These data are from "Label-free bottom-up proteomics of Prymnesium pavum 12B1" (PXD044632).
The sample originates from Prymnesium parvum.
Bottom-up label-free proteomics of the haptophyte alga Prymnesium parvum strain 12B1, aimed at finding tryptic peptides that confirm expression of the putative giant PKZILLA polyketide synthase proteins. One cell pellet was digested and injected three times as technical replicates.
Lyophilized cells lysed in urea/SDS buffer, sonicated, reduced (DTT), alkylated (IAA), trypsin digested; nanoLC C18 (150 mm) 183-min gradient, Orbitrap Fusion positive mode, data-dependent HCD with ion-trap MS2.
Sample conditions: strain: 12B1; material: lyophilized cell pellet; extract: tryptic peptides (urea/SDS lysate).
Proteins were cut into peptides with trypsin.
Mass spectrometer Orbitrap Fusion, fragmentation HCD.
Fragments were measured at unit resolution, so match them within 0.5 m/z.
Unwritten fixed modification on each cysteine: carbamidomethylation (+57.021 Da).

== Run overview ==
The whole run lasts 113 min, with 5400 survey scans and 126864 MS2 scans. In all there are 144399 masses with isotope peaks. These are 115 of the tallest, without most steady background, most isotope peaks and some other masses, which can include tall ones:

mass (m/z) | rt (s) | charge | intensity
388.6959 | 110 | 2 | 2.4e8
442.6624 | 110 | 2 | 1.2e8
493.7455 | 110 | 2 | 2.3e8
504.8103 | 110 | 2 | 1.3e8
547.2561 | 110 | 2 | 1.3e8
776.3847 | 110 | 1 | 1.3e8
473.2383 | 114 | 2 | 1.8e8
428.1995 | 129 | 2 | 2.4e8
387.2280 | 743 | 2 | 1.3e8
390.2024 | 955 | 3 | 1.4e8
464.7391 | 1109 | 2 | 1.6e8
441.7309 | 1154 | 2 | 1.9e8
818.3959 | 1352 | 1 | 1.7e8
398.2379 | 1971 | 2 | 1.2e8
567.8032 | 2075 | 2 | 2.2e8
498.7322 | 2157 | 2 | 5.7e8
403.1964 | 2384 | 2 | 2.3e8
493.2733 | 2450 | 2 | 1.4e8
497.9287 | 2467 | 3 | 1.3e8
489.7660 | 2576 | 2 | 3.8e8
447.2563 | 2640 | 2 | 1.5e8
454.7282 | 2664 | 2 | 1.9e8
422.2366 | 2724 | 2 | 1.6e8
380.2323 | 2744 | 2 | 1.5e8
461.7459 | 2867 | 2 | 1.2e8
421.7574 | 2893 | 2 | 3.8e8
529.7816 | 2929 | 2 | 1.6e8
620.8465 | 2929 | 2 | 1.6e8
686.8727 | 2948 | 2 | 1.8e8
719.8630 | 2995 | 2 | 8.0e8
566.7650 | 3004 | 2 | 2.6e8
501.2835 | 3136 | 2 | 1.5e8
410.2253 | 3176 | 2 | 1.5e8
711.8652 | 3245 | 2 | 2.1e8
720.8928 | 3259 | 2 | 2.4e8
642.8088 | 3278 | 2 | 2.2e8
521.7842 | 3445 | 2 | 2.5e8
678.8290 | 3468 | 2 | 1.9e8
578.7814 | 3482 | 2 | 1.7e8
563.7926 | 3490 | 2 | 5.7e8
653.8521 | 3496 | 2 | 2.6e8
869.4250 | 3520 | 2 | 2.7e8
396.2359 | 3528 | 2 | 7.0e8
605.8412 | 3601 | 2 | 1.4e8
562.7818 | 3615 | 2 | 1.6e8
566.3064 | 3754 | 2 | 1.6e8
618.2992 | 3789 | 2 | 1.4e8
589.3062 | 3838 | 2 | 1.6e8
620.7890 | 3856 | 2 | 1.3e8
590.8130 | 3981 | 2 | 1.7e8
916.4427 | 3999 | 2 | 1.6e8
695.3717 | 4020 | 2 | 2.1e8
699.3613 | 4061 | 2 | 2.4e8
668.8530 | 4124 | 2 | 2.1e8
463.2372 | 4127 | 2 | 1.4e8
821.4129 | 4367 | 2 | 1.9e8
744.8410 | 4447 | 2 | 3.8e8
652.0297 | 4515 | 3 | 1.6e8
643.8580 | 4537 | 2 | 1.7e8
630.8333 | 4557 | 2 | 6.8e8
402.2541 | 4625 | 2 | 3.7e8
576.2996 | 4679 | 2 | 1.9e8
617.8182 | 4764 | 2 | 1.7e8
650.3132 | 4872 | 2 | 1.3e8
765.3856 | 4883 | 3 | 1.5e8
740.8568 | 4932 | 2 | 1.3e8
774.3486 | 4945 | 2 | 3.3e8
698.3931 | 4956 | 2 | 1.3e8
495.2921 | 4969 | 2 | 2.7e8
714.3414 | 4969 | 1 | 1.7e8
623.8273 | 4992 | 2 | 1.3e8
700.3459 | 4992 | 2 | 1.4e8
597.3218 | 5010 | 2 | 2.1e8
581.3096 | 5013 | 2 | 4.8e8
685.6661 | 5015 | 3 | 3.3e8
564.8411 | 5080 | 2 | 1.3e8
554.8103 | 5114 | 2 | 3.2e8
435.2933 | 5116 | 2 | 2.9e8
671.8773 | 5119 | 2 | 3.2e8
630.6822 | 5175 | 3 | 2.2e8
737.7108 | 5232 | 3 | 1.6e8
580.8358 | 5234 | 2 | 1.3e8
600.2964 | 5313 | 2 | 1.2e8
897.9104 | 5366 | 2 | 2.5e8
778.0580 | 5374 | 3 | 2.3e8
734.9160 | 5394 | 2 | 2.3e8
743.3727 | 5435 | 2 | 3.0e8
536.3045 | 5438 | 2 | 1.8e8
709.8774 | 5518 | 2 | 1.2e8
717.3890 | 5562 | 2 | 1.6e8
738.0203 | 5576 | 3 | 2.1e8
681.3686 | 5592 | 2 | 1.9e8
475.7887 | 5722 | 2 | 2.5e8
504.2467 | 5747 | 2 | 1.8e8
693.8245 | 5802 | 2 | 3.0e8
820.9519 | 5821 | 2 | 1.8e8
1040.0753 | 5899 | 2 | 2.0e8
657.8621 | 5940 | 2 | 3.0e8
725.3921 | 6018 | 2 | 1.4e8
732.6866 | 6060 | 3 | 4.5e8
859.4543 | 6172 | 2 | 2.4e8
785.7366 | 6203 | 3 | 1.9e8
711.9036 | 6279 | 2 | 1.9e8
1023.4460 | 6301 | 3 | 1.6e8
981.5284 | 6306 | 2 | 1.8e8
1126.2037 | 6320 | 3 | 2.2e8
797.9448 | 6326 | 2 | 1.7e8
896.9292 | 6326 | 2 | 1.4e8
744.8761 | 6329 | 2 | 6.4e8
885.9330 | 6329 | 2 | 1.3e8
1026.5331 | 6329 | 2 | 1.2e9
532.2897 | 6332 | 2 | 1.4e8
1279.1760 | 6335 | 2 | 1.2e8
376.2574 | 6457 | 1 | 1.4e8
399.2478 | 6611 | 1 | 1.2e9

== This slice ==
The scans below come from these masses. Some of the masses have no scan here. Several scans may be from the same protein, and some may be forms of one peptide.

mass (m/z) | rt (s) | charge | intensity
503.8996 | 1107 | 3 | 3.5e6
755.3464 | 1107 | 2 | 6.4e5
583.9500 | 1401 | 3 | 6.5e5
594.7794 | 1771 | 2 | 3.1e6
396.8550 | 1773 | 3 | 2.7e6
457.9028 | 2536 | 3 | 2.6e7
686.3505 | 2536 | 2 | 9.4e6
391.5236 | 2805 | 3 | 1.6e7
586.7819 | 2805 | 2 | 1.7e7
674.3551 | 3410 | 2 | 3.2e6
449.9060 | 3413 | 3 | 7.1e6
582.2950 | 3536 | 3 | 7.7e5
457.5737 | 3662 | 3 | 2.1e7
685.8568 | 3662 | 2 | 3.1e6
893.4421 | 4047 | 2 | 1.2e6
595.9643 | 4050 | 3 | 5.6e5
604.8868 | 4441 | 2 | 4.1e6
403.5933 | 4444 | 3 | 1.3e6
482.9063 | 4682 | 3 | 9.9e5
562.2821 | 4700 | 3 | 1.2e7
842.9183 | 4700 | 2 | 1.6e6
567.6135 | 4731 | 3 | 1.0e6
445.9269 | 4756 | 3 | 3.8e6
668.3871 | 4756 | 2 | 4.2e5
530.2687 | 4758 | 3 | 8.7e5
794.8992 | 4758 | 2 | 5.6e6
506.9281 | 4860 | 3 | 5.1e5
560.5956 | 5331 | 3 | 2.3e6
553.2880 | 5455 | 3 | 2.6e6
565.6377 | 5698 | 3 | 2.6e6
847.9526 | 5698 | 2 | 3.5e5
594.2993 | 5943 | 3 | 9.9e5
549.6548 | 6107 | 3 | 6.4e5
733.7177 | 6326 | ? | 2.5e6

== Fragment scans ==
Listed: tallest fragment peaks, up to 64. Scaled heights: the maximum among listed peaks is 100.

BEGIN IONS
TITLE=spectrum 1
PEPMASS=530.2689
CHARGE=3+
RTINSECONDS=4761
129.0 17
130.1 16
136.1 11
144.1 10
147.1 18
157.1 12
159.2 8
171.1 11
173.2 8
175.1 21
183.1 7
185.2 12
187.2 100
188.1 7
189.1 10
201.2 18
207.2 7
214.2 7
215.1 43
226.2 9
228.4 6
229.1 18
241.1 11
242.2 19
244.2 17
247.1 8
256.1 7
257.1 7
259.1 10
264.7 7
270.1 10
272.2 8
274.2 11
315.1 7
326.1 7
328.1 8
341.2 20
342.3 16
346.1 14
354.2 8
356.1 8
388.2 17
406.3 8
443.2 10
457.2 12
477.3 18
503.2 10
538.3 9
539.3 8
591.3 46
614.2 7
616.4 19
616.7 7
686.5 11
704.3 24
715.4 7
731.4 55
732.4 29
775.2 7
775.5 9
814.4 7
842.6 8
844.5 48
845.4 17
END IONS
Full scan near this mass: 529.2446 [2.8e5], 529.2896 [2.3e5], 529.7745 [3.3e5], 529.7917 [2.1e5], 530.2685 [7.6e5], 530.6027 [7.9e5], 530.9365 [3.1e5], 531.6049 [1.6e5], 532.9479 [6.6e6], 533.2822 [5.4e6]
Identified fragments:
* 147.1 = y(1)+ +K
* 406.3 = y(3)+ +CV
* 477.3 = y(4)+ +A
* 591.3 = y(5)+ +N
* 704.3 = y(6)+ +I
* 775.5 = y(7)+ +A
* 242.2 = b(2)+ +IQ
* 356.1 = b(3)+ +N
* 457.2 = b(4)+ +T
* 814.4 = b(7)+ +VEE
* 443.2 = b(8)++ +A
* 538.3 = b(5)-H2O+
* 214.2 = a(2)+
* 328.1 = a(3)+
* 229.1 = y(2)-NH3+ or b(4)++
* 388.2 = y(7)++ or y(3)-H2O+
Rank 1: IQNTVEEAINACVK - confident, 99%

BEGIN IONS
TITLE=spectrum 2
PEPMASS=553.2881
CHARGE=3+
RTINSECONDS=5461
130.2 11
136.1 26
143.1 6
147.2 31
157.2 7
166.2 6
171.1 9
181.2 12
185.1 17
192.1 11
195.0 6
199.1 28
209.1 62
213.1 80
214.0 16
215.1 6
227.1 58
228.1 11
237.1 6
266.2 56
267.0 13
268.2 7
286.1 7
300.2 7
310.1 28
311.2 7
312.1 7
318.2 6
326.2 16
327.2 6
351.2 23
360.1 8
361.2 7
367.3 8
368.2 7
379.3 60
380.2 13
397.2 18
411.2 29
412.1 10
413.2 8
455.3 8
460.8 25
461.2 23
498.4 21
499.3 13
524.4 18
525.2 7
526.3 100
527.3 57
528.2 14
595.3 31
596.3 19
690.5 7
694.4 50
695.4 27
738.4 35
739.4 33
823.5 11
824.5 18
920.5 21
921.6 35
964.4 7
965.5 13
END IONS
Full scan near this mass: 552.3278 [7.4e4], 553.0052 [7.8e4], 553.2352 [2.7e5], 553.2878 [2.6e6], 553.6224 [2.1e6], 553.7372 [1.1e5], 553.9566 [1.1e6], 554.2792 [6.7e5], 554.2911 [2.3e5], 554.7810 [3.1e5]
Identified fragments:
* 147.2 = y(1)+ +K
* 310.1 = y(2)+ +Y
* 411.2 = y(3)+ +T
* 524.4 = y(4)+ +L
* 595.3 = y(5)+ +A
* 694.4 = y(6)+ +V
* 823.5 = y(7)+ +E
* 920.5 = y(8)+ +P
* 460.8 = y(8)++
* 209.1 = b(2)+ +AH
* 266.2 = b(3)+ +G
* 379.3 = b(4)+ +L
* 526.3 = b(5)+ +F
* 738.4 = b(7)+ +PD
* 964.4 = b(9)+ +PE
* 351.2 = a(4)+
* 181.2 = a(2)+ or b(4)-H2O++
* 136.1 = imm(Y)
* 380.2 = b(4)+ 13C
* 412.1 = y(3)+ 13C
* 525.2 = y(4)+ 13C
* 695.4 = y(6)+ 13C
Rank 1: AHGLFPDPEVALTYK - confident, 99%

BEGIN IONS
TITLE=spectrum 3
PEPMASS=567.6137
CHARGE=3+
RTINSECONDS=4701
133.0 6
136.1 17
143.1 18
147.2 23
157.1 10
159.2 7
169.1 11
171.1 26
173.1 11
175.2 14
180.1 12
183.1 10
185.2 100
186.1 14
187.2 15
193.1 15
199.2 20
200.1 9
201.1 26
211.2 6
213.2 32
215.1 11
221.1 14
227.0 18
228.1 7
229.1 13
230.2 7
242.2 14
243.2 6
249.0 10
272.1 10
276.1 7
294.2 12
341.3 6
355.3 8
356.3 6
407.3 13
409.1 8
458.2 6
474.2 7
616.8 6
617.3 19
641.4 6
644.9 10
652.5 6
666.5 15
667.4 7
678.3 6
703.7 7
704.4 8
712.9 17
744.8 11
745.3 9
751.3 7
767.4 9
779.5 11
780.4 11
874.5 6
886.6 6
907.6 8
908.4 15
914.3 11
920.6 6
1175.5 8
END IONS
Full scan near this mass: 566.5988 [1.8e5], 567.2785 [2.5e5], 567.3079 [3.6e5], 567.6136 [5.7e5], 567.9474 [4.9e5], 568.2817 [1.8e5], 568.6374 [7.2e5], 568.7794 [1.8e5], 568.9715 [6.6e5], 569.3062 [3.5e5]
Identified fragments:
* 147.2 = y(1)+ +K
* 294.2 = y(2)+ +M[Oxidation]
* 407.3 = y(3)+ +L
* 678.3 = y(6)+ +GVD
* 1175.5 = y(10)+
* 644.9 = y(11)++ +L
* 744.8 = y(13)++ +EA
* 213.2 = b(2)+ +LV
* 886.6 = b(8)+
* 704.4 = b(13)++
* 185.2 = a(2)+
Rank 1: LVEALCAEHGVDLM[Oxidation]K - confident, 99%

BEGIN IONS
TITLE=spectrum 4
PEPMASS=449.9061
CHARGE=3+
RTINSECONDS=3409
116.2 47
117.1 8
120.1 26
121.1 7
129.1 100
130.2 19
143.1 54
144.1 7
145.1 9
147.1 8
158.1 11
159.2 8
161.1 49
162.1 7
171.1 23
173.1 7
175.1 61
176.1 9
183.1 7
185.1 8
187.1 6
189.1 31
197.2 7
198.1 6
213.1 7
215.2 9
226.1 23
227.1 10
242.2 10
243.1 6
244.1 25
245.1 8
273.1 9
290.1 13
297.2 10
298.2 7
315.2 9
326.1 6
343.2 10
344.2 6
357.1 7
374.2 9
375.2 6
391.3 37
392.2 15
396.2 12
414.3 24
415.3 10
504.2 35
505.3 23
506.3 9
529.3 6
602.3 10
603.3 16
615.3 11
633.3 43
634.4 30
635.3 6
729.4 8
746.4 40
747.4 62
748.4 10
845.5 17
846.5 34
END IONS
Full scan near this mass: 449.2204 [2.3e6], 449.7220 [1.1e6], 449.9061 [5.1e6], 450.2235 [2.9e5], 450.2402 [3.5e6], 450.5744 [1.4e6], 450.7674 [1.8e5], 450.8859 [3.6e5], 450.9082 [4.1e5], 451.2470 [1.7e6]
Identified fragments:
* 175.1 = y(1)+ +R
* 290.1 = y(2)+ +D
* 391.3 = y(3)+ +T
* 504.2 = y(4)+ +L
* 633.3 = y(5)+ +E
* 746.4 = y(6)+ +I
* 845.5 = y(7)+ +V
* 189.1 = b(2)+ +ST
* 375.2 = b(4)+ +AD
* 602.3 = b(6)+ +KV
* 158.1 = y(1)-NH3+
* 273.1 = y(2)-NH3+
* 615.3 = y(5)-H2O+
* 729.4 = y(6)-NH3+
* 171.1 = b(2)-H2O+
* 242.2 = b(3)-H2O+
* 357.1 = b(4)-H2O+
* 161.1 = a(2)+
Rank 1: STADKVIELTDR - confident, 99%

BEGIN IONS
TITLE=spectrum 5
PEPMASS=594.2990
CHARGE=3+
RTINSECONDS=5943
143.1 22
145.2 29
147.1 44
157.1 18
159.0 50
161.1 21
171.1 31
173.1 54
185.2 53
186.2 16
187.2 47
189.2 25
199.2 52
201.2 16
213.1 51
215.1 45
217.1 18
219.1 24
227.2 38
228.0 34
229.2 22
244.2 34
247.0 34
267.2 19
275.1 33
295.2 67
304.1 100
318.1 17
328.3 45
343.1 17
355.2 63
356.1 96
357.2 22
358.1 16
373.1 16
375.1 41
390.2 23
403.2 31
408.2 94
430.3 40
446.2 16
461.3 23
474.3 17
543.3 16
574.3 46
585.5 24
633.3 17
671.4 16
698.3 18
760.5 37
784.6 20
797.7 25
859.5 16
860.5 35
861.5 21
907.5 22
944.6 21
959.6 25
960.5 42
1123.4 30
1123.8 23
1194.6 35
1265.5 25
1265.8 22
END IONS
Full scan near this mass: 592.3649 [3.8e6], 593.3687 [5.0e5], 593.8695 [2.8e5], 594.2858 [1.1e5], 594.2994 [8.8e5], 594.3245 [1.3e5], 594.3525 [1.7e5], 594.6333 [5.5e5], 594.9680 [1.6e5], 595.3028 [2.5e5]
Identified fragments:
* 147.1 = y(1)+ +K
* 275.1 = y(2)+ +K
* 390.2 = y(3)+ +D
* 461.3 = y(4)+ +A
* 574.3 = y(5)+ +L
* 760.5 = y(6)+ +W
* 907.5 = y(7)+ +F
* 1123.4 = y(9)+ +SE
* 1194.6 = y(10)+ +A
* 1265.5 = y(11)+ +A
* 633.3 = y(11)++
* 171.1 = b(2)+ +IG
* 143.1 = a(2)+
* 373.1 = b(8)++ or y(3)-NH3+
* 159.0 = imm(W)
Rank 1: IGMDVAASEFWLADKK - confident, 99%

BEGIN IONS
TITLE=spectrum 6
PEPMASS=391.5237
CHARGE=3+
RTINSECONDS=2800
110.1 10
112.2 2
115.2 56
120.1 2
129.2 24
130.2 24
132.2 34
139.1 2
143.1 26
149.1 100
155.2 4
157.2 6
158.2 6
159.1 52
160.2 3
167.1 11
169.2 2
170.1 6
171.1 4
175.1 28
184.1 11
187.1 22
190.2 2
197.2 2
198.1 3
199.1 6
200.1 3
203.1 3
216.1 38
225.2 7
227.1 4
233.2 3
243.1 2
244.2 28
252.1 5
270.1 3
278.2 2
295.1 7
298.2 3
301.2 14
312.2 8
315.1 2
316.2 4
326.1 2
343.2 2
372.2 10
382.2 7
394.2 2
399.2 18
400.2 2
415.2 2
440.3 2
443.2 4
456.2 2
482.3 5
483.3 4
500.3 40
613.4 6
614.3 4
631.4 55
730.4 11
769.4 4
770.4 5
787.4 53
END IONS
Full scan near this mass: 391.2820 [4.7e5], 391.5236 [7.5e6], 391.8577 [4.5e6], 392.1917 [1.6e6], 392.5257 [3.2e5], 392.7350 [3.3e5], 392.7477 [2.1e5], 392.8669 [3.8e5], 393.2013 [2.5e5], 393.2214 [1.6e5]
Identified fragments:
* 175.1 = y(1)+ +R
* 312.2 = y(2)+ +H
* 399.2 = y(3)+ +S
* 500.3 = y(4)+ +T
* 631.4 = y(5)+ +M
* 316.2 = y(5)++
* 730.4 = y(6)+ +V
* 244.2 = y(6)+++
* 787.4 = y(7)+ +G
* 143.1 = b(2)+ +AA
* 443.2 = b(5)+ +GWG
* 382.2 = y(3)-NH3+
* 482.3 = y(4)-H2O+
* 769.4 = y(7)-H2O+
* 115.2 = a(2)+
* 110.1 = imm(H)
* 159.1 = imm(W)
* 400.2 = y(3)+ 13C
Rank 1: AAGWGVMTSHR - confident, 99%

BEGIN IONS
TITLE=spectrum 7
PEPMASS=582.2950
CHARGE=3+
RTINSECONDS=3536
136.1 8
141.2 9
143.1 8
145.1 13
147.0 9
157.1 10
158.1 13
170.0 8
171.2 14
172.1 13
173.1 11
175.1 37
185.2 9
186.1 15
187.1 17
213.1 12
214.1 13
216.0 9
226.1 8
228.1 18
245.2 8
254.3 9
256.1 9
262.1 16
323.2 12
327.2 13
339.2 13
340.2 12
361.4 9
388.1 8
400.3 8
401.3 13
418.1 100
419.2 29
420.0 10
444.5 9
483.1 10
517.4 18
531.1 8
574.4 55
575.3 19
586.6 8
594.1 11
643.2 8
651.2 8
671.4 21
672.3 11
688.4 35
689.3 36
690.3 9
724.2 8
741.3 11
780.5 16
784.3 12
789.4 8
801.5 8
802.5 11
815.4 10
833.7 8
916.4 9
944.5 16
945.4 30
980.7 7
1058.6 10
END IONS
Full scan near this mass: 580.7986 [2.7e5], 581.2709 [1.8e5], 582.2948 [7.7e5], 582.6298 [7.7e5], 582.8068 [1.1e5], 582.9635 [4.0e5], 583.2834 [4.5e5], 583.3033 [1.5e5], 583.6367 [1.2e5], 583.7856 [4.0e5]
Identified fragments:
* 175.1 = y(1)+ +R
* 262.1 = y(2)+ +S
* 418.1 = y(4)+ +GV
* 517.4 = y(5)+ +V
* 574.4 = y(6)+ +G
* 688.4 = y(7)+ +N
* 801.5 = y(8)+ +L
* 228.1 = b(2)+ +KV
* 143.1 = b(3)++ +G
* 671.4 = b(7)+
* 815.4 = b(9)+ +SG
* 944.5 = b(10)+ +E
* 157.1 = y(1)-H2O+
* 158.1 = y(1)-NH3+
* 245.2 = y(2)-NH3+
* 741.3 = b(8)-NH3+
* 419.2 = y(4)+ 13C
* 575.3 = y(6)+ 13C
* 672.3 = b(7)+ 13C
Rank 1: KVGDDGVSGELNGVGVSR - confident, 99%

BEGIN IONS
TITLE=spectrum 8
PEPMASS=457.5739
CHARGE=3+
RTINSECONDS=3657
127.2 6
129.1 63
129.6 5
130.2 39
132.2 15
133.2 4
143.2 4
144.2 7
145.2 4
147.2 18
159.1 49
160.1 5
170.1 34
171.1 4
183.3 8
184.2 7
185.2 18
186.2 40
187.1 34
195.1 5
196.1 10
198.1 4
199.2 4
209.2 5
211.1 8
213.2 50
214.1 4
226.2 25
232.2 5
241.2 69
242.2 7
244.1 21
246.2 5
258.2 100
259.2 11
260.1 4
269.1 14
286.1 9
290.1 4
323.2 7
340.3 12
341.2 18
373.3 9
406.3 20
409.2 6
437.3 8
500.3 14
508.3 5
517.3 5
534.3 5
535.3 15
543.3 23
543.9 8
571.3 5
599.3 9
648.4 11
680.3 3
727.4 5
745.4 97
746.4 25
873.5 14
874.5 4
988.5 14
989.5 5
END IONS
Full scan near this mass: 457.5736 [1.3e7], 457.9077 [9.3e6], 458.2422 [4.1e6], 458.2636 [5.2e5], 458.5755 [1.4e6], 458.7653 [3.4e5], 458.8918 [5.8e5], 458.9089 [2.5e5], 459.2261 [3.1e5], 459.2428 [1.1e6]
Identified fragments:
* 147.2 = y(1)+ +K
* 246.2 = y(2)+ +V
* 406.3 = y(3)+ +C
* 535.3 = y(4)+ +E
* 648.4 = y(5)+ +L
* 745.4 = y(6)+ +P
* 373.3 = y(6)++
* 873.5 = y(7)+ +K
* 437.3 = y(7)++
* 988.5 = y(8)+ +D
* 543.3 = y(9)++ +P
* 286.1 = b(2)+ +WV
* 129.1 = y(1)-H2O+
* 517.3 = y(4)-H2O+
* 727.4 = y(6)-H2O+
* 534.3 = y(9)-H2O++
* 258.2 = a(2)+
* 159.1 = imm(W)
* 746.4 = y(6)+ 13C
* 874.5 = y(7)+ 13C
* 989.5 = y(8)+ 13C
Rank 1: WVPDKPLECVK - confident, 99%

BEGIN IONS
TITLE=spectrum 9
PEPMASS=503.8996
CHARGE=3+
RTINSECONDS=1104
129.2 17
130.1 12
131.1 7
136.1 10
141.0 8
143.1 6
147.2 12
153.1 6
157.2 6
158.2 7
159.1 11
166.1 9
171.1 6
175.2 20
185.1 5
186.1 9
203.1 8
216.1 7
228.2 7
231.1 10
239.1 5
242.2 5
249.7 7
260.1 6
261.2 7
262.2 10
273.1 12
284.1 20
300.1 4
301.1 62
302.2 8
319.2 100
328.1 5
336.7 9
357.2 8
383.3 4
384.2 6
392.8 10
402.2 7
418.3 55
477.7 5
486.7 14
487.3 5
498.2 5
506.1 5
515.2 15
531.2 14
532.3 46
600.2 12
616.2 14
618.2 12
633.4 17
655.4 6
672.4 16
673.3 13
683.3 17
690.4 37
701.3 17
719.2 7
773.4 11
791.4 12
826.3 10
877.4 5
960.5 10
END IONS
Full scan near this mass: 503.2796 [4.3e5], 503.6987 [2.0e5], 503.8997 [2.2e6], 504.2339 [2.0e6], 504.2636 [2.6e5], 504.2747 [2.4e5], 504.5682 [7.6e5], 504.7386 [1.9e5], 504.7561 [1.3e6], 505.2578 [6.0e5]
Identified fragments:
* 175.2 = y(1)+ +R
* 262.2 = y(2)+ +S
* 319.2 = y(3)+ +G
* 418.3 = y(4)+ +V
* 532.3 = y(5)+ +N
* 633.4 = y(6)+ +T
* 690.4 = y(7)+ +G
* 791.4 = y(8)+ +T
* 301.1 = b(2)+ +YH
* 402.2 = b(3)+ +T
* 531.2 = b(4)+ +E
* 618.2 = b(5)+ +S
* 719.2 = b(6)+ +T
* 877.4 = b(8)+ +TG
* 157.2 = y(1)-H2O+
* 158.2 = y(1)-NH3+
* 515.2 = y(5)-NH3+
* 672.4 = y(7)-H2O+
* 336.7 = y(7)-H2O++
* 773.4 = y(8)-H2O+
* 384.2 = b(3)-H2O+
* 600.2 = b(5)-H2O+
* 701.3 = b(6)-H2O+
* 273.1 = a(2)+
* 136.1 = imm(Y)
Rank 1: YHTESTTGTNVGSR - confident, 99%

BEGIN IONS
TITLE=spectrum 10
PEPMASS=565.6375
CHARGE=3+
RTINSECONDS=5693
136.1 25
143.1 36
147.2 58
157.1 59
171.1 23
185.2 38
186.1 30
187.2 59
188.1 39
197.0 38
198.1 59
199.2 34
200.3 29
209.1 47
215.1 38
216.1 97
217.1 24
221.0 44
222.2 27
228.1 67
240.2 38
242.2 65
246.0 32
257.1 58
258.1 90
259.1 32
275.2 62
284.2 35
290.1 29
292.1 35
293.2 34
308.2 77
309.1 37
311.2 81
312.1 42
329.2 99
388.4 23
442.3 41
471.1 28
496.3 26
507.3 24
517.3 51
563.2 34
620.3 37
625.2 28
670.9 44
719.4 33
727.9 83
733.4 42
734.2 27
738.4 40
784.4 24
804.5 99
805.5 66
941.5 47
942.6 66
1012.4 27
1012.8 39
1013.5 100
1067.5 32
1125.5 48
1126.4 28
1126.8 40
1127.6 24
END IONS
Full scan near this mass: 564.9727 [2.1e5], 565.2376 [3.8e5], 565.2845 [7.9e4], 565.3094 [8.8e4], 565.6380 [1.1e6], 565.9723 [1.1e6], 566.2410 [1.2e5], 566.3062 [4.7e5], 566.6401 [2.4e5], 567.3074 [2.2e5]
Identified fragments:
* 147.2 = y(1)+ +K
* 275.2 = y(2)+ +Q
* 388.4 = y(3)+ +L
* 517.3 = y(4)+ +E
* 733.4 = y(6)+ +TD
* 804.5 = y(7)+ +A
* 941.5 = y(8)+ +H
* 471.1 = y(8)++
* 1012.4 = y(9)+ +A
* 1125.5 = y(10)+ +I
* 563.2 = y(10)++
* 620.3 = y(11)++ +I
* 784.4 = y(14)++ +INT
* 242.2 = b(3)+ +GAI
* 805.5 = y(7)+ 13C
* 1126.4 = y(10)+ 13C
Rank 1: GAINTIIAHATDELQK - confident, 99%

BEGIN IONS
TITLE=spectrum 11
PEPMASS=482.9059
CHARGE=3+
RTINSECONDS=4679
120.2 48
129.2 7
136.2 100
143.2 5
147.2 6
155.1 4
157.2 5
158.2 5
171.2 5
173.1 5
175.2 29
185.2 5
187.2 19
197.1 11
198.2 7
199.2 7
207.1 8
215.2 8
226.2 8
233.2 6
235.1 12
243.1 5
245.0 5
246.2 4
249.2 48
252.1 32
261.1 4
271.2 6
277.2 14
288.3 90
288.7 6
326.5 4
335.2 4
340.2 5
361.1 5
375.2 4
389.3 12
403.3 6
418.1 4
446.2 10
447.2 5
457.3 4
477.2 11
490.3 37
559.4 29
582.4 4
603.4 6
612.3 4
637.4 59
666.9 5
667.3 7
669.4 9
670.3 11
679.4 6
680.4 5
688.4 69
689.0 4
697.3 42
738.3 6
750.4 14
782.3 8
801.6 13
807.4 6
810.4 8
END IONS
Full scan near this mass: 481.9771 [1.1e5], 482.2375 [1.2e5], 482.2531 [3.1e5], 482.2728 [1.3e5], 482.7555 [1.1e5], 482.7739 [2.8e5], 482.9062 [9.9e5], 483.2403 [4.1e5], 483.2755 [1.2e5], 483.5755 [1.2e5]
Identified fragments:
* 175.2 = y(1)+ +R
* 288.3 = y(2)+ +I
* 403.3 = y(3)+ +D
* 490.3 = y(4)+ +S
* 750.4 = y(6)+ +LF
* 807.4 = y(7)+ +G
* 666.9 = y(12)++
* 252.1 = b(2)+ +NH
* 477.2 = b(5)+ +PGA
* 697.3 = b(7)+ +YG
* 810.4 = b(8)+ +L
* 271.2 = y(2)-NH3+
* 235.1 = b(2)-NH3+
* 120.2 = imm(F)
* 136.2 = imm(Y)
Rank 1: NHPGAYGLFSDIR - confident, 99%

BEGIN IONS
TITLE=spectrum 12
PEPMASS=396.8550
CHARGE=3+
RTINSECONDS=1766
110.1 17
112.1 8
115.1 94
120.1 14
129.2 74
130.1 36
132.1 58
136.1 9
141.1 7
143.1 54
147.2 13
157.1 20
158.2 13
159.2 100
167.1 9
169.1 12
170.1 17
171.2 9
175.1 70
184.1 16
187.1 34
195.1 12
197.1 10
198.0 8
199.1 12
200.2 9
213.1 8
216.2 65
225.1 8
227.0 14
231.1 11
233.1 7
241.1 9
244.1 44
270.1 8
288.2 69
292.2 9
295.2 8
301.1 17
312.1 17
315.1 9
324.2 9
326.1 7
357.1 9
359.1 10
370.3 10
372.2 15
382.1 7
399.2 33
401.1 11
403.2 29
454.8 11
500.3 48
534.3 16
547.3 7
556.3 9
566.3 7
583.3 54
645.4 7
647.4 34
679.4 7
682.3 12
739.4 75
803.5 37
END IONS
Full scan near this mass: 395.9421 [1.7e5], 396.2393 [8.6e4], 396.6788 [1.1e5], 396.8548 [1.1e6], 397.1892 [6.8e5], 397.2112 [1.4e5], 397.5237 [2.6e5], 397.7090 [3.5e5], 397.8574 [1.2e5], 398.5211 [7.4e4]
Relative to scan 6, this peptide measures about 15.99 Da heavier. Recurring here: scan 6's b(2)+, y(1)+, y(2)+, y(3)+ and y(4)+. Moved by the same mass, divided by the ion's charge: scan 6's y(5)+ to 647.4, y(5)++ to 324.2, y(7)+ to 803.5.
Identified fragments:
* 175.1 = y(1)+ +R
* 312.1 = y(2)+ +H
* 399.2 = y(3)+ +S
* 500.3 = y(4)+ +T
* 647.4 = y(5)+ +M[Oxidation]
* 324.2 = y(5)++
* 803.5 = y(7)+ +GV
* 143.1 = b(2)+ +AA
* 295.2 = y(2)-NH3+
* 382.1 = y(3)-NH3+
* 213.1 = b(5)-H2O++
* 115.1 = a(2)+
* 110.1 = imm(H)
* 159.2 = imm(W)
Rank 1: AAGWGVM[Oxidation]TSHR - confident, 99%

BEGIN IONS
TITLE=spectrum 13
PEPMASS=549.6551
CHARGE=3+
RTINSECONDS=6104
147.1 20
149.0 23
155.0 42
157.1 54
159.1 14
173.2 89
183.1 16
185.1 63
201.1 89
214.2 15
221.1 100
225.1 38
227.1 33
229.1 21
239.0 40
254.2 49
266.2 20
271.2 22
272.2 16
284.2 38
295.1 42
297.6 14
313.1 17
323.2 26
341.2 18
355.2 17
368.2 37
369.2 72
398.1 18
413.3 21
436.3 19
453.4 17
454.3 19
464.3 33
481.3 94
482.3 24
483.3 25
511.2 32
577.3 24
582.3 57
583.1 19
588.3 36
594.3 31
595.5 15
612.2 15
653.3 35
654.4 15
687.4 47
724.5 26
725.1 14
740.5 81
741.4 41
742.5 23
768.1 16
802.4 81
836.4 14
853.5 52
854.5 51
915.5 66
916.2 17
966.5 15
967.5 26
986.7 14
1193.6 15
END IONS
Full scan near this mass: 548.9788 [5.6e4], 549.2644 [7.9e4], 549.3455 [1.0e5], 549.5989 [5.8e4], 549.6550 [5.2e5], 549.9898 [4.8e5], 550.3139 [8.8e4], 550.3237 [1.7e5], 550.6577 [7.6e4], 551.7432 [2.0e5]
Identified fragments:
* 147.1 = y(1)+ +K
* 284.2 = y(2)+ +H
* 398.1 = y(3)+ +N
* 511.2 = y(4)+ +L
* 582.3 = y(5)+ +A
* 653.3 = y(6)+ +A
* 740.5 = y(7)+ +S
* 853.5 = y(8)+ +L
* 966.5 = y(9)+ +L
* 323.2 = y(9)+++
* 1193.6 = y(11)+ +NL
* 201.1 = b(2)+ +IS
* 355.2 = b(4)+ +PG
* 454.3 = b(5)+ +V
* 341.2 = b(7)++ +NL
* 266.2 = y(2)-H2O+
* 183.1 = b(2)-H2O+
* 436.3 = b(5)-H2O+
* 173.2 = a(2)+
* 654.4 = y(6)+ 13C
* 741.4 = y(7)+ 13C
Rank 1: ISPGVNLLLSAALNHK - confident, 99%

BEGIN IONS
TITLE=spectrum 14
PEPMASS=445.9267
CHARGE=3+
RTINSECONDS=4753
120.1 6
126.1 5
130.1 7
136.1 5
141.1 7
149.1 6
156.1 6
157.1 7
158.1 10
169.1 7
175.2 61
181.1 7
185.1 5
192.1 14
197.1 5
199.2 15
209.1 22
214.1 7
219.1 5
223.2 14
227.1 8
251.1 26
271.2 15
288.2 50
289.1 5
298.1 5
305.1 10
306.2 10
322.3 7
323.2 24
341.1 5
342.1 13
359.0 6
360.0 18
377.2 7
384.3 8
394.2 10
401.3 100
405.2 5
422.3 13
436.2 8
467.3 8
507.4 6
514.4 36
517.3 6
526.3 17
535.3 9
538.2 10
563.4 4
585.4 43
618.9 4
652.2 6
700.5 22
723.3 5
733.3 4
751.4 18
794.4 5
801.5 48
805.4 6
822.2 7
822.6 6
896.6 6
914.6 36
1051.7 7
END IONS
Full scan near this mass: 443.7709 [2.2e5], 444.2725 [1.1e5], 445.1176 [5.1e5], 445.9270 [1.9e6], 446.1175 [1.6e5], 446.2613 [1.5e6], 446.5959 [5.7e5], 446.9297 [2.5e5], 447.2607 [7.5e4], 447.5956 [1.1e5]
Identified fragments:
* 175.2 = y(1)+ +R
* 288.2 = y(2)+ +L
* 401.3 = y(3)+ +L
* 514.4 = y(4)+ +L
* 585.4 = y(5)+ +A
* 700.5 = y(6)+ +D
* 801.5 = y(7)+ +T
* 914.6 = y(8)+ +L
* 1051.7 = y(9)+ +H
* 526.3 = y(9)++
* 618.9 = y(11)++ +NA
* 214.1 = b(2)+ +VN
* 422.3 = b(4)+ +AH
* 535.3 = b(5)+ +L
* 751.4 = b(7)+ +TD
* 157.1 = y(1)-H2O+
* 158.1 = y(1)-NH3+
* 271.2 = y(2)-NH3+
* 384.3 = y(3)-NH3+
* 896.6 = y(8)-H2O+
* 405.2 = b(4)-NH3+
* 394.2 = a(4)+
* 507.4 = a(5)+
Rank 1: VNAHLTDALLLR - confident, 99%

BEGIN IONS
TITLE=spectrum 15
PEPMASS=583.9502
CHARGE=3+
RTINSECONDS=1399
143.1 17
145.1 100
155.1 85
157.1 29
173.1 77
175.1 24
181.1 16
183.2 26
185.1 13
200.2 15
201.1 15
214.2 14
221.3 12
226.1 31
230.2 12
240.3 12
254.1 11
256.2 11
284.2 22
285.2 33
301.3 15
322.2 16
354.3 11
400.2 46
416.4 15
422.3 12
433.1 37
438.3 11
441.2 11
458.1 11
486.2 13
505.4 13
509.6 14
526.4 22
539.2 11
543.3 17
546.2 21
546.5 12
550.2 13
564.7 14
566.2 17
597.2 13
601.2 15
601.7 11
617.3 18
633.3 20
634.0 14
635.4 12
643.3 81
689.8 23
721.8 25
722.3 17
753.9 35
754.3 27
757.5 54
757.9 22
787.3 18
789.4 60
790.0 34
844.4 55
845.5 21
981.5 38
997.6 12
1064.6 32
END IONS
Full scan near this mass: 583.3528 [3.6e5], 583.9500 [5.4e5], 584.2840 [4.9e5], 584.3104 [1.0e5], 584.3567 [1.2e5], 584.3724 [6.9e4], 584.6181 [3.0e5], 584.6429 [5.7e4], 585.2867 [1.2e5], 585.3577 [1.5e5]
Identified fragments:
* 175.1 = y(1)+ +R
* 433.1 = y(4)+ +GNS
* 546.2 = y(5)+ +I
* 643.3 = y(6)+ +P
* 787.3 = y(8)+ +GS
* 844.4 = y(9)+ +G
* 981.5 = y(10)+ +H
* 564.7 = y(11)++ +M[Oxidation]
* 633.3 = y(12)++ +H
* 689.8 = y(13)++ +L
* 753.9 = y(15)++ +GA
* 789.4 = y(16)++ +A
* 173.1 = b(2)+ +AT
* 301.3 = b(4)+ +AG
* 157.1 = y(1)-H2O+
* 155.1 = b(2)-H2O+
* 226.1 = b(3)-H2O+
* 145.1 = a(2)+
* 845.5 = y(9)+ 13C
Rank 1: ATAGALHM[Oxidation]HGGSPIGNSR - confident, 99%

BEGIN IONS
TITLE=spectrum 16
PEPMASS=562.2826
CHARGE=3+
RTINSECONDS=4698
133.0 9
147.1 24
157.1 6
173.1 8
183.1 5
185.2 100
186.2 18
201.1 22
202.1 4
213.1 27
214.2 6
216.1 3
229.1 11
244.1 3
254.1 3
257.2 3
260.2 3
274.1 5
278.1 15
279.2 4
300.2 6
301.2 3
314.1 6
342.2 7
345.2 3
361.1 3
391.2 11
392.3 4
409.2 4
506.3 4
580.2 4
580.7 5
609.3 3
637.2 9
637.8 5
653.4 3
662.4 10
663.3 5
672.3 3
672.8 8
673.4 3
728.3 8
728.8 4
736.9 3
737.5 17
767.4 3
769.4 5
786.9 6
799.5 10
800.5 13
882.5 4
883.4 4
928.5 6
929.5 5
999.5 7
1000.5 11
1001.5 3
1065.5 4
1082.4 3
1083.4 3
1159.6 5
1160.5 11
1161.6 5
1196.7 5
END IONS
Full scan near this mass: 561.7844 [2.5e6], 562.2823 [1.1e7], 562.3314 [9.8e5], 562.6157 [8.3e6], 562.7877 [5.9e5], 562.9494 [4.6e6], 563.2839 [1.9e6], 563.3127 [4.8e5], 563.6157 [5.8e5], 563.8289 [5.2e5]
Against scan 3, the neutral mass is about 15.99 Da lighter. Recurring here: scan 3's b(2)+ and y(1)+. Shifted by that mass, divided by the ion's charge: that scan's y(2)+ to 278.1, y(3)+ to 391.2, y(6)+ to 662.4, y(10)+ to 1159.6, y(11)++ to 637.2.
Identified fragments:
* 147.1 = y(1)+ +K
* 278.1 = y(2)+ +M
* 391.2 = y(3)+ +L
* 506.3 = y(4)+ +D
* 662.4 = y(6)+ +GV
* 799.5 = y(7)+ +H
* 928.5 = y(8)+ +E
* 999.5 = y(9)+ +A
* 1159.6 = y(10)+ +C
* 580.2 = y(10)++
* 637.2 = y(11)++ +L
* 672.3 = y(12)++ +A
* 736.9 = y(13)++ +E
* 213.1 = b(2)+ +LV
* 342.2 = b(3)+ +E
* 260.2 = y(2)-H2O+
* 185.2 = a(2)+
* 314.1 = a(3)+
* 392.3 = y(3)+ 13C
Rank 1: LVEALCAEHGVDLMK - confident, 99%

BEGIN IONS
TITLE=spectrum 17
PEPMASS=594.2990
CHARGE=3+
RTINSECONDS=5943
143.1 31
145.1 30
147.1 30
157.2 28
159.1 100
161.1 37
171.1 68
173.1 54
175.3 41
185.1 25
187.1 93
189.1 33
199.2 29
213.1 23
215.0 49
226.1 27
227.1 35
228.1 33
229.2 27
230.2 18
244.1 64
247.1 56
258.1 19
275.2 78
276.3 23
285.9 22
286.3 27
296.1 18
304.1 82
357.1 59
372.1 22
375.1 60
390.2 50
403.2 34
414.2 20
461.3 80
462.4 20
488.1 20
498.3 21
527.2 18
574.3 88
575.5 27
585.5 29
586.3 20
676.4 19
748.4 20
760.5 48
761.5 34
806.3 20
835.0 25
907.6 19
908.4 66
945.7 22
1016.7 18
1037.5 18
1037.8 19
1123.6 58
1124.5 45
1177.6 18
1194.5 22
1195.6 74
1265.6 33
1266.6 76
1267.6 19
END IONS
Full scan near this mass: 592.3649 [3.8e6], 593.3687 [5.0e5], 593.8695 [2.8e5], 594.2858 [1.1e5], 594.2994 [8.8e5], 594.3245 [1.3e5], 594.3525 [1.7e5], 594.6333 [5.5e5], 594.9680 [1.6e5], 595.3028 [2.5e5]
The same precursor as scan 5 and at about the same time. Recurring here: scan 5's y(2)+, y(3)+, y(4)+, y(5)+, y(6)+, y(9)+, y(10)+ and y(11)+.
Identified fragments:
* 147.1 = y(1)+ +K
* 275.2 = y(2)+ +K
* 390.2 = y(3)+ +D
* 461.3 = y(4)+ +A
* 574.3 = y(5)+ +L
* 760.5 = y(6)+ +W
* 1123.6 = y(9)+ +SEF
* 1194.5 = y(10)+ +A
* 1265.6 = y(11)+ +A
* 806.3 = y(14)++ +MDV
* 171.1 = b(2)+ +IG
* 498.3 = b(5)-H2O+
* 143.1 = a(2)+
* 159.1 = imm(W)
* 462.4 = y(4)+ 13C
* 575.5 = y(5)+ 13C
* 1124.5 = y(9)+ 13C
Rank 1: IGMDVAASEFWLADKK - confident, 99%

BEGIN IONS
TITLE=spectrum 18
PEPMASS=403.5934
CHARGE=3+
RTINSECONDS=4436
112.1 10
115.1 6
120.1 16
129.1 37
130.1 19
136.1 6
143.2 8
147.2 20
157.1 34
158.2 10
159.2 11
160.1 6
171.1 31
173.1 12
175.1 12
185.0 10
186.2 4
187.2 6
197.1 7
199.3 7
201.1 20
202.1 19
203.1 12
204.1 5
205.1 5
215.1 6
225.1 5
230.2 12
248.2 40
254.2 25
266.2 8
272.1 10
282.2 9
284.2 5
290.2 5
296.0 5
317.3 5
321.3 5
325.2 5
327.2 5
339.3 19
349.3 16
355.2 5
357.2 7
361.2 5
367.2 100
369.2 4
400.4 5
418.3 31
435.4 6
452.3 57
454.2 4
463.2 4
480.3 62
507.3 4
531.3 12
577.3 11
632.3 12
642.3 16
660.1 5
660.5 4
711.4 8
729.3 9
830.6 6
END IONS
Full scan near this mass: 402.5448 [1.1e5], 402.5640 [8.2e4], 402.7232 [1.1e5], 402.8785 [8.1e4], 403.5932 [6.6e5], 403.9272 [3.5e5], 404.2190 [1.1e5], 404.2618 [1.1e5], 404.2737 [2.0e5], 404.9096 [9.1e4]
Identified fragments:
* 147.2 = y(1)+ +K
* 248.2 = y(2)+ +T
* 361.2 = y(3)+ +L
* 418.3 = y(4)+ +G
* 531.3 = y(5)+ +I
* 266.2 = y(5)++
* 632.3 = y(6)+ +T
* 729.3 = y(7)+ +P
* 254.2 = b(2)+ +RP
* 367.2 = b(3)+ +L
* 480.3 = b(4)+ +L
* 577.3 = b(5)+ +P
* 230.2 = y(2)-H2O+
* 711.4 = y(7)-H2O+
* 349.3 = b(3)-H2O+
* 660.5 = b(6)-H2O+
* 339.3 = a(3)+
* 452.3 = a(4)+
* 129.1 = a(1)+ or y(1)-H2O+
Rank 1: RPLLPTIGLTK - confident, 99%

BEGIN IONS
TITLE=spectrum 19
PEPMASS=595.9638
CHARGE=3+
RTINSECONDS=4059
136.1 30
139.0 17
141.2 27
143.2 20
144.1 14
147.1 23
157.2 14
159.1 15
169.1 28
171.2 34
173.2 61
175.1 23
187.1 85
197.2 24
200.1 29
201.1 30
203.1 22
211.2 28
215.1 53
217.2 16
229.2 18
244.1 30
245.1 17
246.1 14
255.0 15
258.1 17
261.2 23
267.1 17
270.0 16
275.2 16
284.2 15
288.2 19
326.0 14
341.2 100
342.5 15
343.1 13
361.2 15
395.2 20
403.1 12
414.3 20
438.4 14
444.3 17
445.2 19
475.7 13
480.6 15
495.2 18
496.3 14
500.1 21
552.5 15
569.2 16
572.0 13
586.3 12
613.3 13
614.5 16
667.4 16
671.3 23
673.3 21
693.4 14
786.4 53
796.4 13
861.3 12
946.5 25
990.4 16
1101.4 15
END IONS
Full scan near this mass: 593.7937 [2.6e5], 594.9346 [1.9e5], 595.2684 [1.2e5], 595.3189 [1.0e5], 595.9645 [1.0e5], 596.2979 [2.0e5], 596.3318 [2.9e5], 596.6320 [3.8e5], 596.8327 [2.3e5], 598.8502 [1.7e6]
Identified fragments:
* 147.1 = y(1)+ +K
* 244.1 = y(2)+ +P
* 341.2 = y(3)+ +P
* 171.2 = y(3)++
* 671.3 = y(6)+ +ESN
* 786.4 = y(7)+ +D
* 1101.4 = y(10)+ +DSI
* 215.1 = b(2)+ +TI
* 414.3 = b(4)+ +AQ
* 444.3 = b(9)++
* 667.4 = b(7)-H2O+
* 187.1 = a(2)+
* 258.1 = a(3)+
* 586.3 = a(6)+
Rank 1: TIAQVTADSIDESNPPK - confident, 99%

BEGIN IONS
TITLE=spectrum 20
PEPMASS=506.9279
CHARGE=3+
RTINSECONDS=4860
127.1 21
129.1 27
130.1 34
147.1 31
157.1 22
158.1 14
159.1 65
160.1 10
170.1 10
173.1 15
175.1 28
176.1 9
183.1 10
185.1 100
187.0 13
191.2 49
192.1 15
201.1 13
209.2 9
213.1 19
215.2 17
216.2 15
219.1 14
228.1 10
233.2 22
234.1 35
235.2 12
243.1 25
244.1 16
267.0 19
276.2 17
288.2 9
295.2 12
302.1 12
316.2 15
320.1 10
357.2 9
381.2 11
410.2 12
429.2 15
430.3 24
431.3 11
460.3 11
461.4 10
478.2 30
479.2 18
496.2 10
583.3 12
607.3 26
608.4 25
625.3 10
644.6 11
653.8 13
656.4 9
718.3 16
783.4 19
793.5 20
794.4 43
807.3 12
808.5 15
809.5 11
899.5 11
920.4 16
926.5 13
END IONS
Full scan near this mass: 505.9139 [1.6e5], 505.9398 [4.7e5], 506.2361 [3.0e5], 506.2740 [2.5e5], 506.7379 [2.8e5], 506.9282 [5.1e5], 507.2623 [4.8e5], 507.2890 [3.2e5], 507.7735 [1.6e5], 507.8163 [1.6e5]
Identified fragments:
* 147.1 = y(1)+ +K
* 234.1 = y(2)+ +S
* 381.2 = y(3)+ +F
* 191.2 = y(3)++
* 496.2 = y(4)+ +D
* 583.3 = y(5)+ +S
* 783.4 = y(7)+ +TV
* 920.4 = y(8)+ +H
* 653.8 = y(12)++
* 213.1 = b(2)+ +LV
* 129.1 = y(1)-H2O+
* 130.1 = y(1)-NH3+
* 478.2 = y(4)-H2O+
* 185.1 = a(2)+
Rank 1: LVSDLAHTVSDFSK - confident, 99%

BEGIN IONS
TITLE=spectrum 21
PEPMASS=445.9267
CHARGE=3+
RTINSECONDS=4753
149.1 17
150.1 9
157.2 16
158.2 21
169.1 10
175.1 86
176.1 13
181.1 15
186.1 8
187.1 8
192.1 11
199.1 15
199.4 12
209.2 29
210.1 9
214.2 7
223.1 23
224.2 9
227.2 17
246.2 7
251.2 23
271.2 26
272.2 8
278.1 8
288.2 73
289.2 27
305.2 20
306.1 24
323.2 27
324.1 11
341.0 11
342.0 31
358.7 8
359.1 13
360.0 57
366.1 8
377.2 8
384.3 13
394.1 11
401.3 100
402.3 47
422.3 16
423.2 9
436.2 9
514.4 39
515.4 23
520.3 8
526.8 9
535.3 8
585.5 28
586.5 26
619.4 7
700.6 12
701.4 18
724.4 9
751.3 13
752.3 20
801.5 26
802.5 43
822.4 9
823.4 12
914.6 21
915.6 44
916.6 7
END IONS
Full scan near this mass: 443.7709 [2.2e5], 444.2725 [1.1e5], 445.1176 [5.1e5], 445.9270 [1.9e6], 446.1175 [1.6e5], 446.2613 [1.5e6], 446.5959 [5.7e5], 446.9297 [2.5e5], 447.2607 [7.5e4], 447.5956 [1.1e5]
Same precursor as scan 14 and at about the same time. The peaks in common include scan 14's y(1)+, y(2)+, y(3)+, y(4)+, y(5)+, y(6)+, y(7)+ and y(8)+.
Identified fragments:
* 175.1 = y(1)+ +R
* 288.2 = y(2)+ +L
* 401.3 = y(3)+ +L
* 514.4 = y(4)+ +L
* 585.5 = y(5)+ +A
* 700.6 = y(6)+ +D
* 801.5 = y(7)+ +T
* 914.6 = y(8)+ +L
* 214.2 = b(2)+ +VN
* 422.3 = b(4)+ +AH
* 535.3 = b(5)+ +L
* 751.3 = b(7)+ +TD
* 822.4 = b(8)+ +A
* 157.2 = y(1)-H2O+
* 271.2 = y(2)-NH3+
* 384.3 = y(3)-NH3+
* 186.1 = a(2)+
Rank 1: VNAHLTDALLLR - confident, 99%

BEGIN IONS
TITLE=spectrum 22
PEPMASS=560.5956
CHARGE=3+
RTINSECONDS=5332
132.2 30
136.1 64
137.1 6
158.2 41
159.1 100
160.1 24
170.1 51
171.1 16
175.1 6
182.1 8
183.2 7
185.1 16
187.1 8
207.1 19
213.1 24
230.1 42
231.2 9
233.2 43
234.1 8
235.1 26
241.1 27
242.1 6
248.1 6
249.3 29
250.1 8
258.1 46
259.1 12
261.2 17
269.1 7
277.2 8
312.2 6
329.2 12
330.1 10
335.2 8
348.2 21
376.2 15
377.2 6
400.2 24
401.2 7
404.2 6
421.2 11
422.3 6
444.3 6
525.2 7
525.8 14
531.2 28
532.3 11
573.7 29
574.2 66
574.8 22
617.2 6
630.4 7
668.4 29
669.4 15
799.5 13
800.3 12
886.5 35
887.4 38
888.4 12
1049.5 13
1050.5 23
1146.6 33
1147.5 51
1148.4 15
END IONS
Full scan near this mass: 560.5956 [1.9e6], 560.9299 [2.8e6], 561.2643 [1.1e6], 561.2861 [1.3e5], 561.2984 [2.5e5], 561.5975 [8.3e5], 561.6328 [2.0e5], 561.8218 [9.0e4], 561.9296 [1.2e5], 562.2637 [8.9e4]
Identified fragments:
* 175.1 = y(1)+ +R
* 329.2 = y(3)+ +GP
* 400.2 = y(4)+ +A
* 531.2 = y(5)+ +M
* 668.4 = y(6)+ +H
* 799.5 = y(7)+ +M
* 886.5 = y(8)+ +S
* 1049.5 = y(9)+ +Y
* 525.2 = y(9)++
* 1146.6 = y(10)+ +P
* 574.2 = y(10)++
* 630.4 = y(11)++ +L
* 258.1 = b(2)+ +WA
* 421.2 = b(3)+ +Y
* 312.2 = y(3)-NH3+
* 404.2 = b(3)-NH3+
* 230.1 = a(2)+
* 136.1 = imm(Y)
* 159.1 = imm(W)
* 401.2 = y(4)+ 13C
* 532.3 = y(5)+ 13C
* 669.4 = y(6)+ 13C
Rank 1: WAYLPYSMHMAGPR - confident, 99%

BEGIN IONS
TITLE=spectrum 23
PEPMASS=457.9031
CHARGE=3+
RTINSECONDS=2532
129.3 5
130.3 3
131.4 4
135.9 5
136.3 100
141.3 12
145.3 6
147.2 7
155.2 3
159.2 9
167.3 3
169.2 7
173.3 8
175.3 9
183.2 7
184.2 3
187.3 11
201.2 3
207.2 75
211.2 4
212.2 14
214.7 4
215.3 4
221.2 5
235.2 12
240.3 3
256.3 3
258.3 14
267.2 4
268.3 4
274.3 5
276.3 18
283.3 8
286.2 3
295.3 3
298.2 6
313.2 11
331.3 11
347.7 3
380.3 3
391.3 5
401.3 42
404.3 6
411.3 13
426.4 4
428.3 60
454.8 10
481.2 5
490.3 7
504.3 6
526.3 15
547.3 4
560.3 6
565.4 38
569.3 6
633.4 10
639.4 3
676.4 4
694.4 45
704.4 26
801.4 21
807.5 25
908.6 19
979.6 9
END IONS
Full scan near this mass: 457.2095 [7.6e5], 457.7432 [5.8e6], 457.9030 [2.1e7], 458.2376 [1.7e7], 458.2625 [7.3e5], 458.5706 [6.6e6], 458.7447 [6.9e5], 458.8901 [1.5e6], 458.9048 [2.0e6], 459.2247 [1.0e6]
Identified fragments:
* 175.3 = y(1)+ +R
* 331.3 = y(3)+ +GV
* 428.3 = y(4)+ +P
* 214.7 = y(4)++
* 694.4 = y(6)+ +EH
* 347.7 = y(6)++
* 908.6 = y(8)+ +TI
* 454.8 = y(8)++
* 979.6 = y(9)+ +A
* 490.3 = y(9)++
* 569.3 = y(11)++ +GT
* 235.2 = b(2)+ +AY
* 256.3 = y(2)-H2O+
* 313.2 = y(3)-H2O+
* 411.3 = y(4)-NH3+
* 676.4 = y(6)-H2O+
* 207.2 = a(2)+
* 565.4 = y(5)+ or b(6)+
* 807.5 = y(7)+ or b(8)+
* 136.3 = imm(Y)
Rank 1: AYGTATIEHPGVR - confident, 99%

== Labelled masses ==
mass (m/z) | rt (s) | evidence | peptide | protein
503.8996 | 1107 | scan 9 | YHTESTTGTNVGSR | cellulose 1,4-beta-cellobiosidase (non-reducing end) (A0AB34K770)
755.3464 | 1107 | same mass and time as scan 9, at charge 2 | YHTESTTGTNVGSR | cellulose 1,4-beta-cellobiosidase (non-reducing end) (A0AB34K770)
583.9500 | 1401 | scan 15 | ATAGALHM[Oxidation]HGGSPIGNSR | Phosphofructokinase domain-containing protein (A0AB34IYD4)
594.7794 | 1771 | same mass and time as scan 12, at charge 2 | AAGWGVM[Oxidation]TSHR | phosphopyruvate hydratase (A0AB34IZ43)
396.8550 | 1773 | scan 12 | AAGWGVM[Oxidation]TSHR | phosphopyruvate hydratase (A0AB34IZ43)
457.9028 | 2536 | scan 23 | AYGTATIEHPGVR | sulfate adenylyltransferase (A0AB34JS56)
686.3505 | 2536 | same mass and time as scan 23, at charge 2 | AYGTATIEHPGVR | sulfate adenylyltransferase (A0AB34JS56)
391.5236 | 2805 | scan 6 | AAGWGVMTSHR | phosphopyruvate hydratase (A0AB34IZ43)
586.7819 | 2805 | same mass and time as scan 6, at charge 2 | AAGWGVMTSHR | phosphopyruvate hydratase (A0AB34IZ43)
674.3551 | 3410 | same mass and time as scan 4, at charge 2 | STADKVIELTDR | sulfate adenylyltransferase (A0AB34JS56)
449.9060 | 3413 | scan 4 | STADKVIELTDR | sulfate adenylyltransferase (A0AB34JS56)
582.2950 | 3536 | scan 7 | KVGDDGVSGELNGVGVSR | Acyl-CoA dehydrogenase (A0AB34JW50)
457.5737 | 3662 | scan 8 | WVPDKPLECVK | sulfate adenylyltransferase (A0AB34JS56)
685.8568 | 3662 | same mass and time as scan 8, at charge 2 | WVPDKPLECVK | sulfate adenylyltransferase (A0AB34JS56)
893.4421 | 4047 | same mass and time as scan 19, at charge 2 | TIAQVTADSIDESNPPK | Phosphofructokinase domain-containing protein (A0AB34IYD4)
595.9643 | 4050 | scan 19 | TIAQVTADSIDESNPPK | Phosphofructokinase domain-containing protein (A0AB34IYD4)
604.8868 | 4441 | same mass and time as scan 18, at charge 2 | RPLLPTIGLTK | Phosphofructokinase domain-containing protein (A0AB34IYD4)
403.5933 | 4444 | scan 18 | RPLLPTIGLTK | Phosphofructokinase domain-containing protein (A0AB34IYD4)
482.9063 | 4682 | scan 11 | NHPGAYGLFSDIR | cellulose 1,4-beta-cellobiosidase (non-reducing end) (A0AB34K770)
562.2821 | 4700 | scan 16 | LVEALCAEHGVDLMK | 40S ribosomal protein S12 (A0AB34J5X5)
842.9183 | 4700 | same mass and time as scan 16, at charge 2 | LVEALCAEHGVDLMK | 40S ribosomal protein S12 (A0AB34J5X5)
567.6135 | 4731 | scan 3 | LVEALCAEHGVDLM[Oxidation]K | 40S ribosomal protein S12 (A0AB34J5X5)
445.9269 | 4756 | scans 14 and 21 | VNAHLTDALLLR | Mitochondrial import receptor subunit TOM40 (A0AB34INE8)
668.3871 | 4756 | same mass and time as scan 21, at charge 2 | VNAHLTDALLLR | Mitochondrial import receptor subunit TOM40 (A0AB34INE8)
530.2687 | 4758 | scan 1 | IQNTVEEAINACVK | phosphopyruvate hydratase (A0AB34IZ43)
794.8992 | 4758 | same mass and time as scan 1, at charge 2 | IQNTVEEAINACVK | phosphopyruvate hydratase (A0AB34IZ43)
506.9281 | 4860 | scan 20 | LVSDLAHTVSDFSK | Delta-1-pyrroline-5-carboxylate synthase (A0AB34JH16)
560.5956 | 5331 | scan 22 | WAYLPYSMHMAGPR | sulfate adenylyltransferase (A0AB34JS56)
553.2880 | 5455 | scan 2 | AHGLFPDPEVALTYK | Chlorophyll a-b binding protein, chloroplastic (A0AB34JRV6)
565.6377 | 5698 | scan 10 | GAINTIIAHATDELQK | Acyl-CoA dehydrogenase (A0AB34JW50)
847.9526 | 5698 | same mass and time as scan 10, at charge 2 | GAINTIIAHATDELQK | Acyl-CoA dehydrogenase (A0AB34JW50)
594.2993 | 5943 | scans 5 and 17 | IGMDVAASEFWLADKK | phosphopyruvate hydratase (A0AB34IZ43)
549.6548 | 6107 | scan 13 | ISPGVNLLLSAALNHK | Mitochondrial import receptor subunit TOM40 (A0AB34INE8)
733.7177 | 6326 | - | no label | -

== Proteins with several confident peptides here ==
- Scans 1, 5, 6, 12 and 17: 3 peptides of phosphopyruvate hydratase (AB1Y20_006690, A0AB34IZ43). These scans cover residues 15-28, 301-316 and 426-436 of its 498 residues.
- Scans 4, 8, 22 and 23: 4 peptides of sulfate adenylyltransferase (AB1Y20_018687, A0AB34JS56). These scans cover residues 54-65, 142-165 and 281-294 of its 416 residues.
- Scans 7 and 10: 2 peptides of Acyl-CoA dehydrogenase (AB1Y20_015224, A0AB34JW50). These scans cover residues 156-171 and 259-276 of its 633 residues.
- Scans 9 and 11: 2 peptides of cellulose 1,4-beta-cellobiosidase (non-reducing end) (AB1Y20_001061, A0AB34K770). These scans cover residues 123-136 and 459-471 of its 553 residues.
- Scans 13, 14 and 21: 2 peptides of Mitochondrial import receptor subunit TOM40 (AB1Y20_011038, A0AB34INE8). These scans cover residues 90-101 and 254-269 of its 283 residues.
- Scans 15, 18 and 19: 3 peptides of Phosphofructokinase domain-containing protein (AB1Y20_004730, A0AB34IYD4). These scans cover residues 6-22, 80-97 and 235-245 of its 426 residues.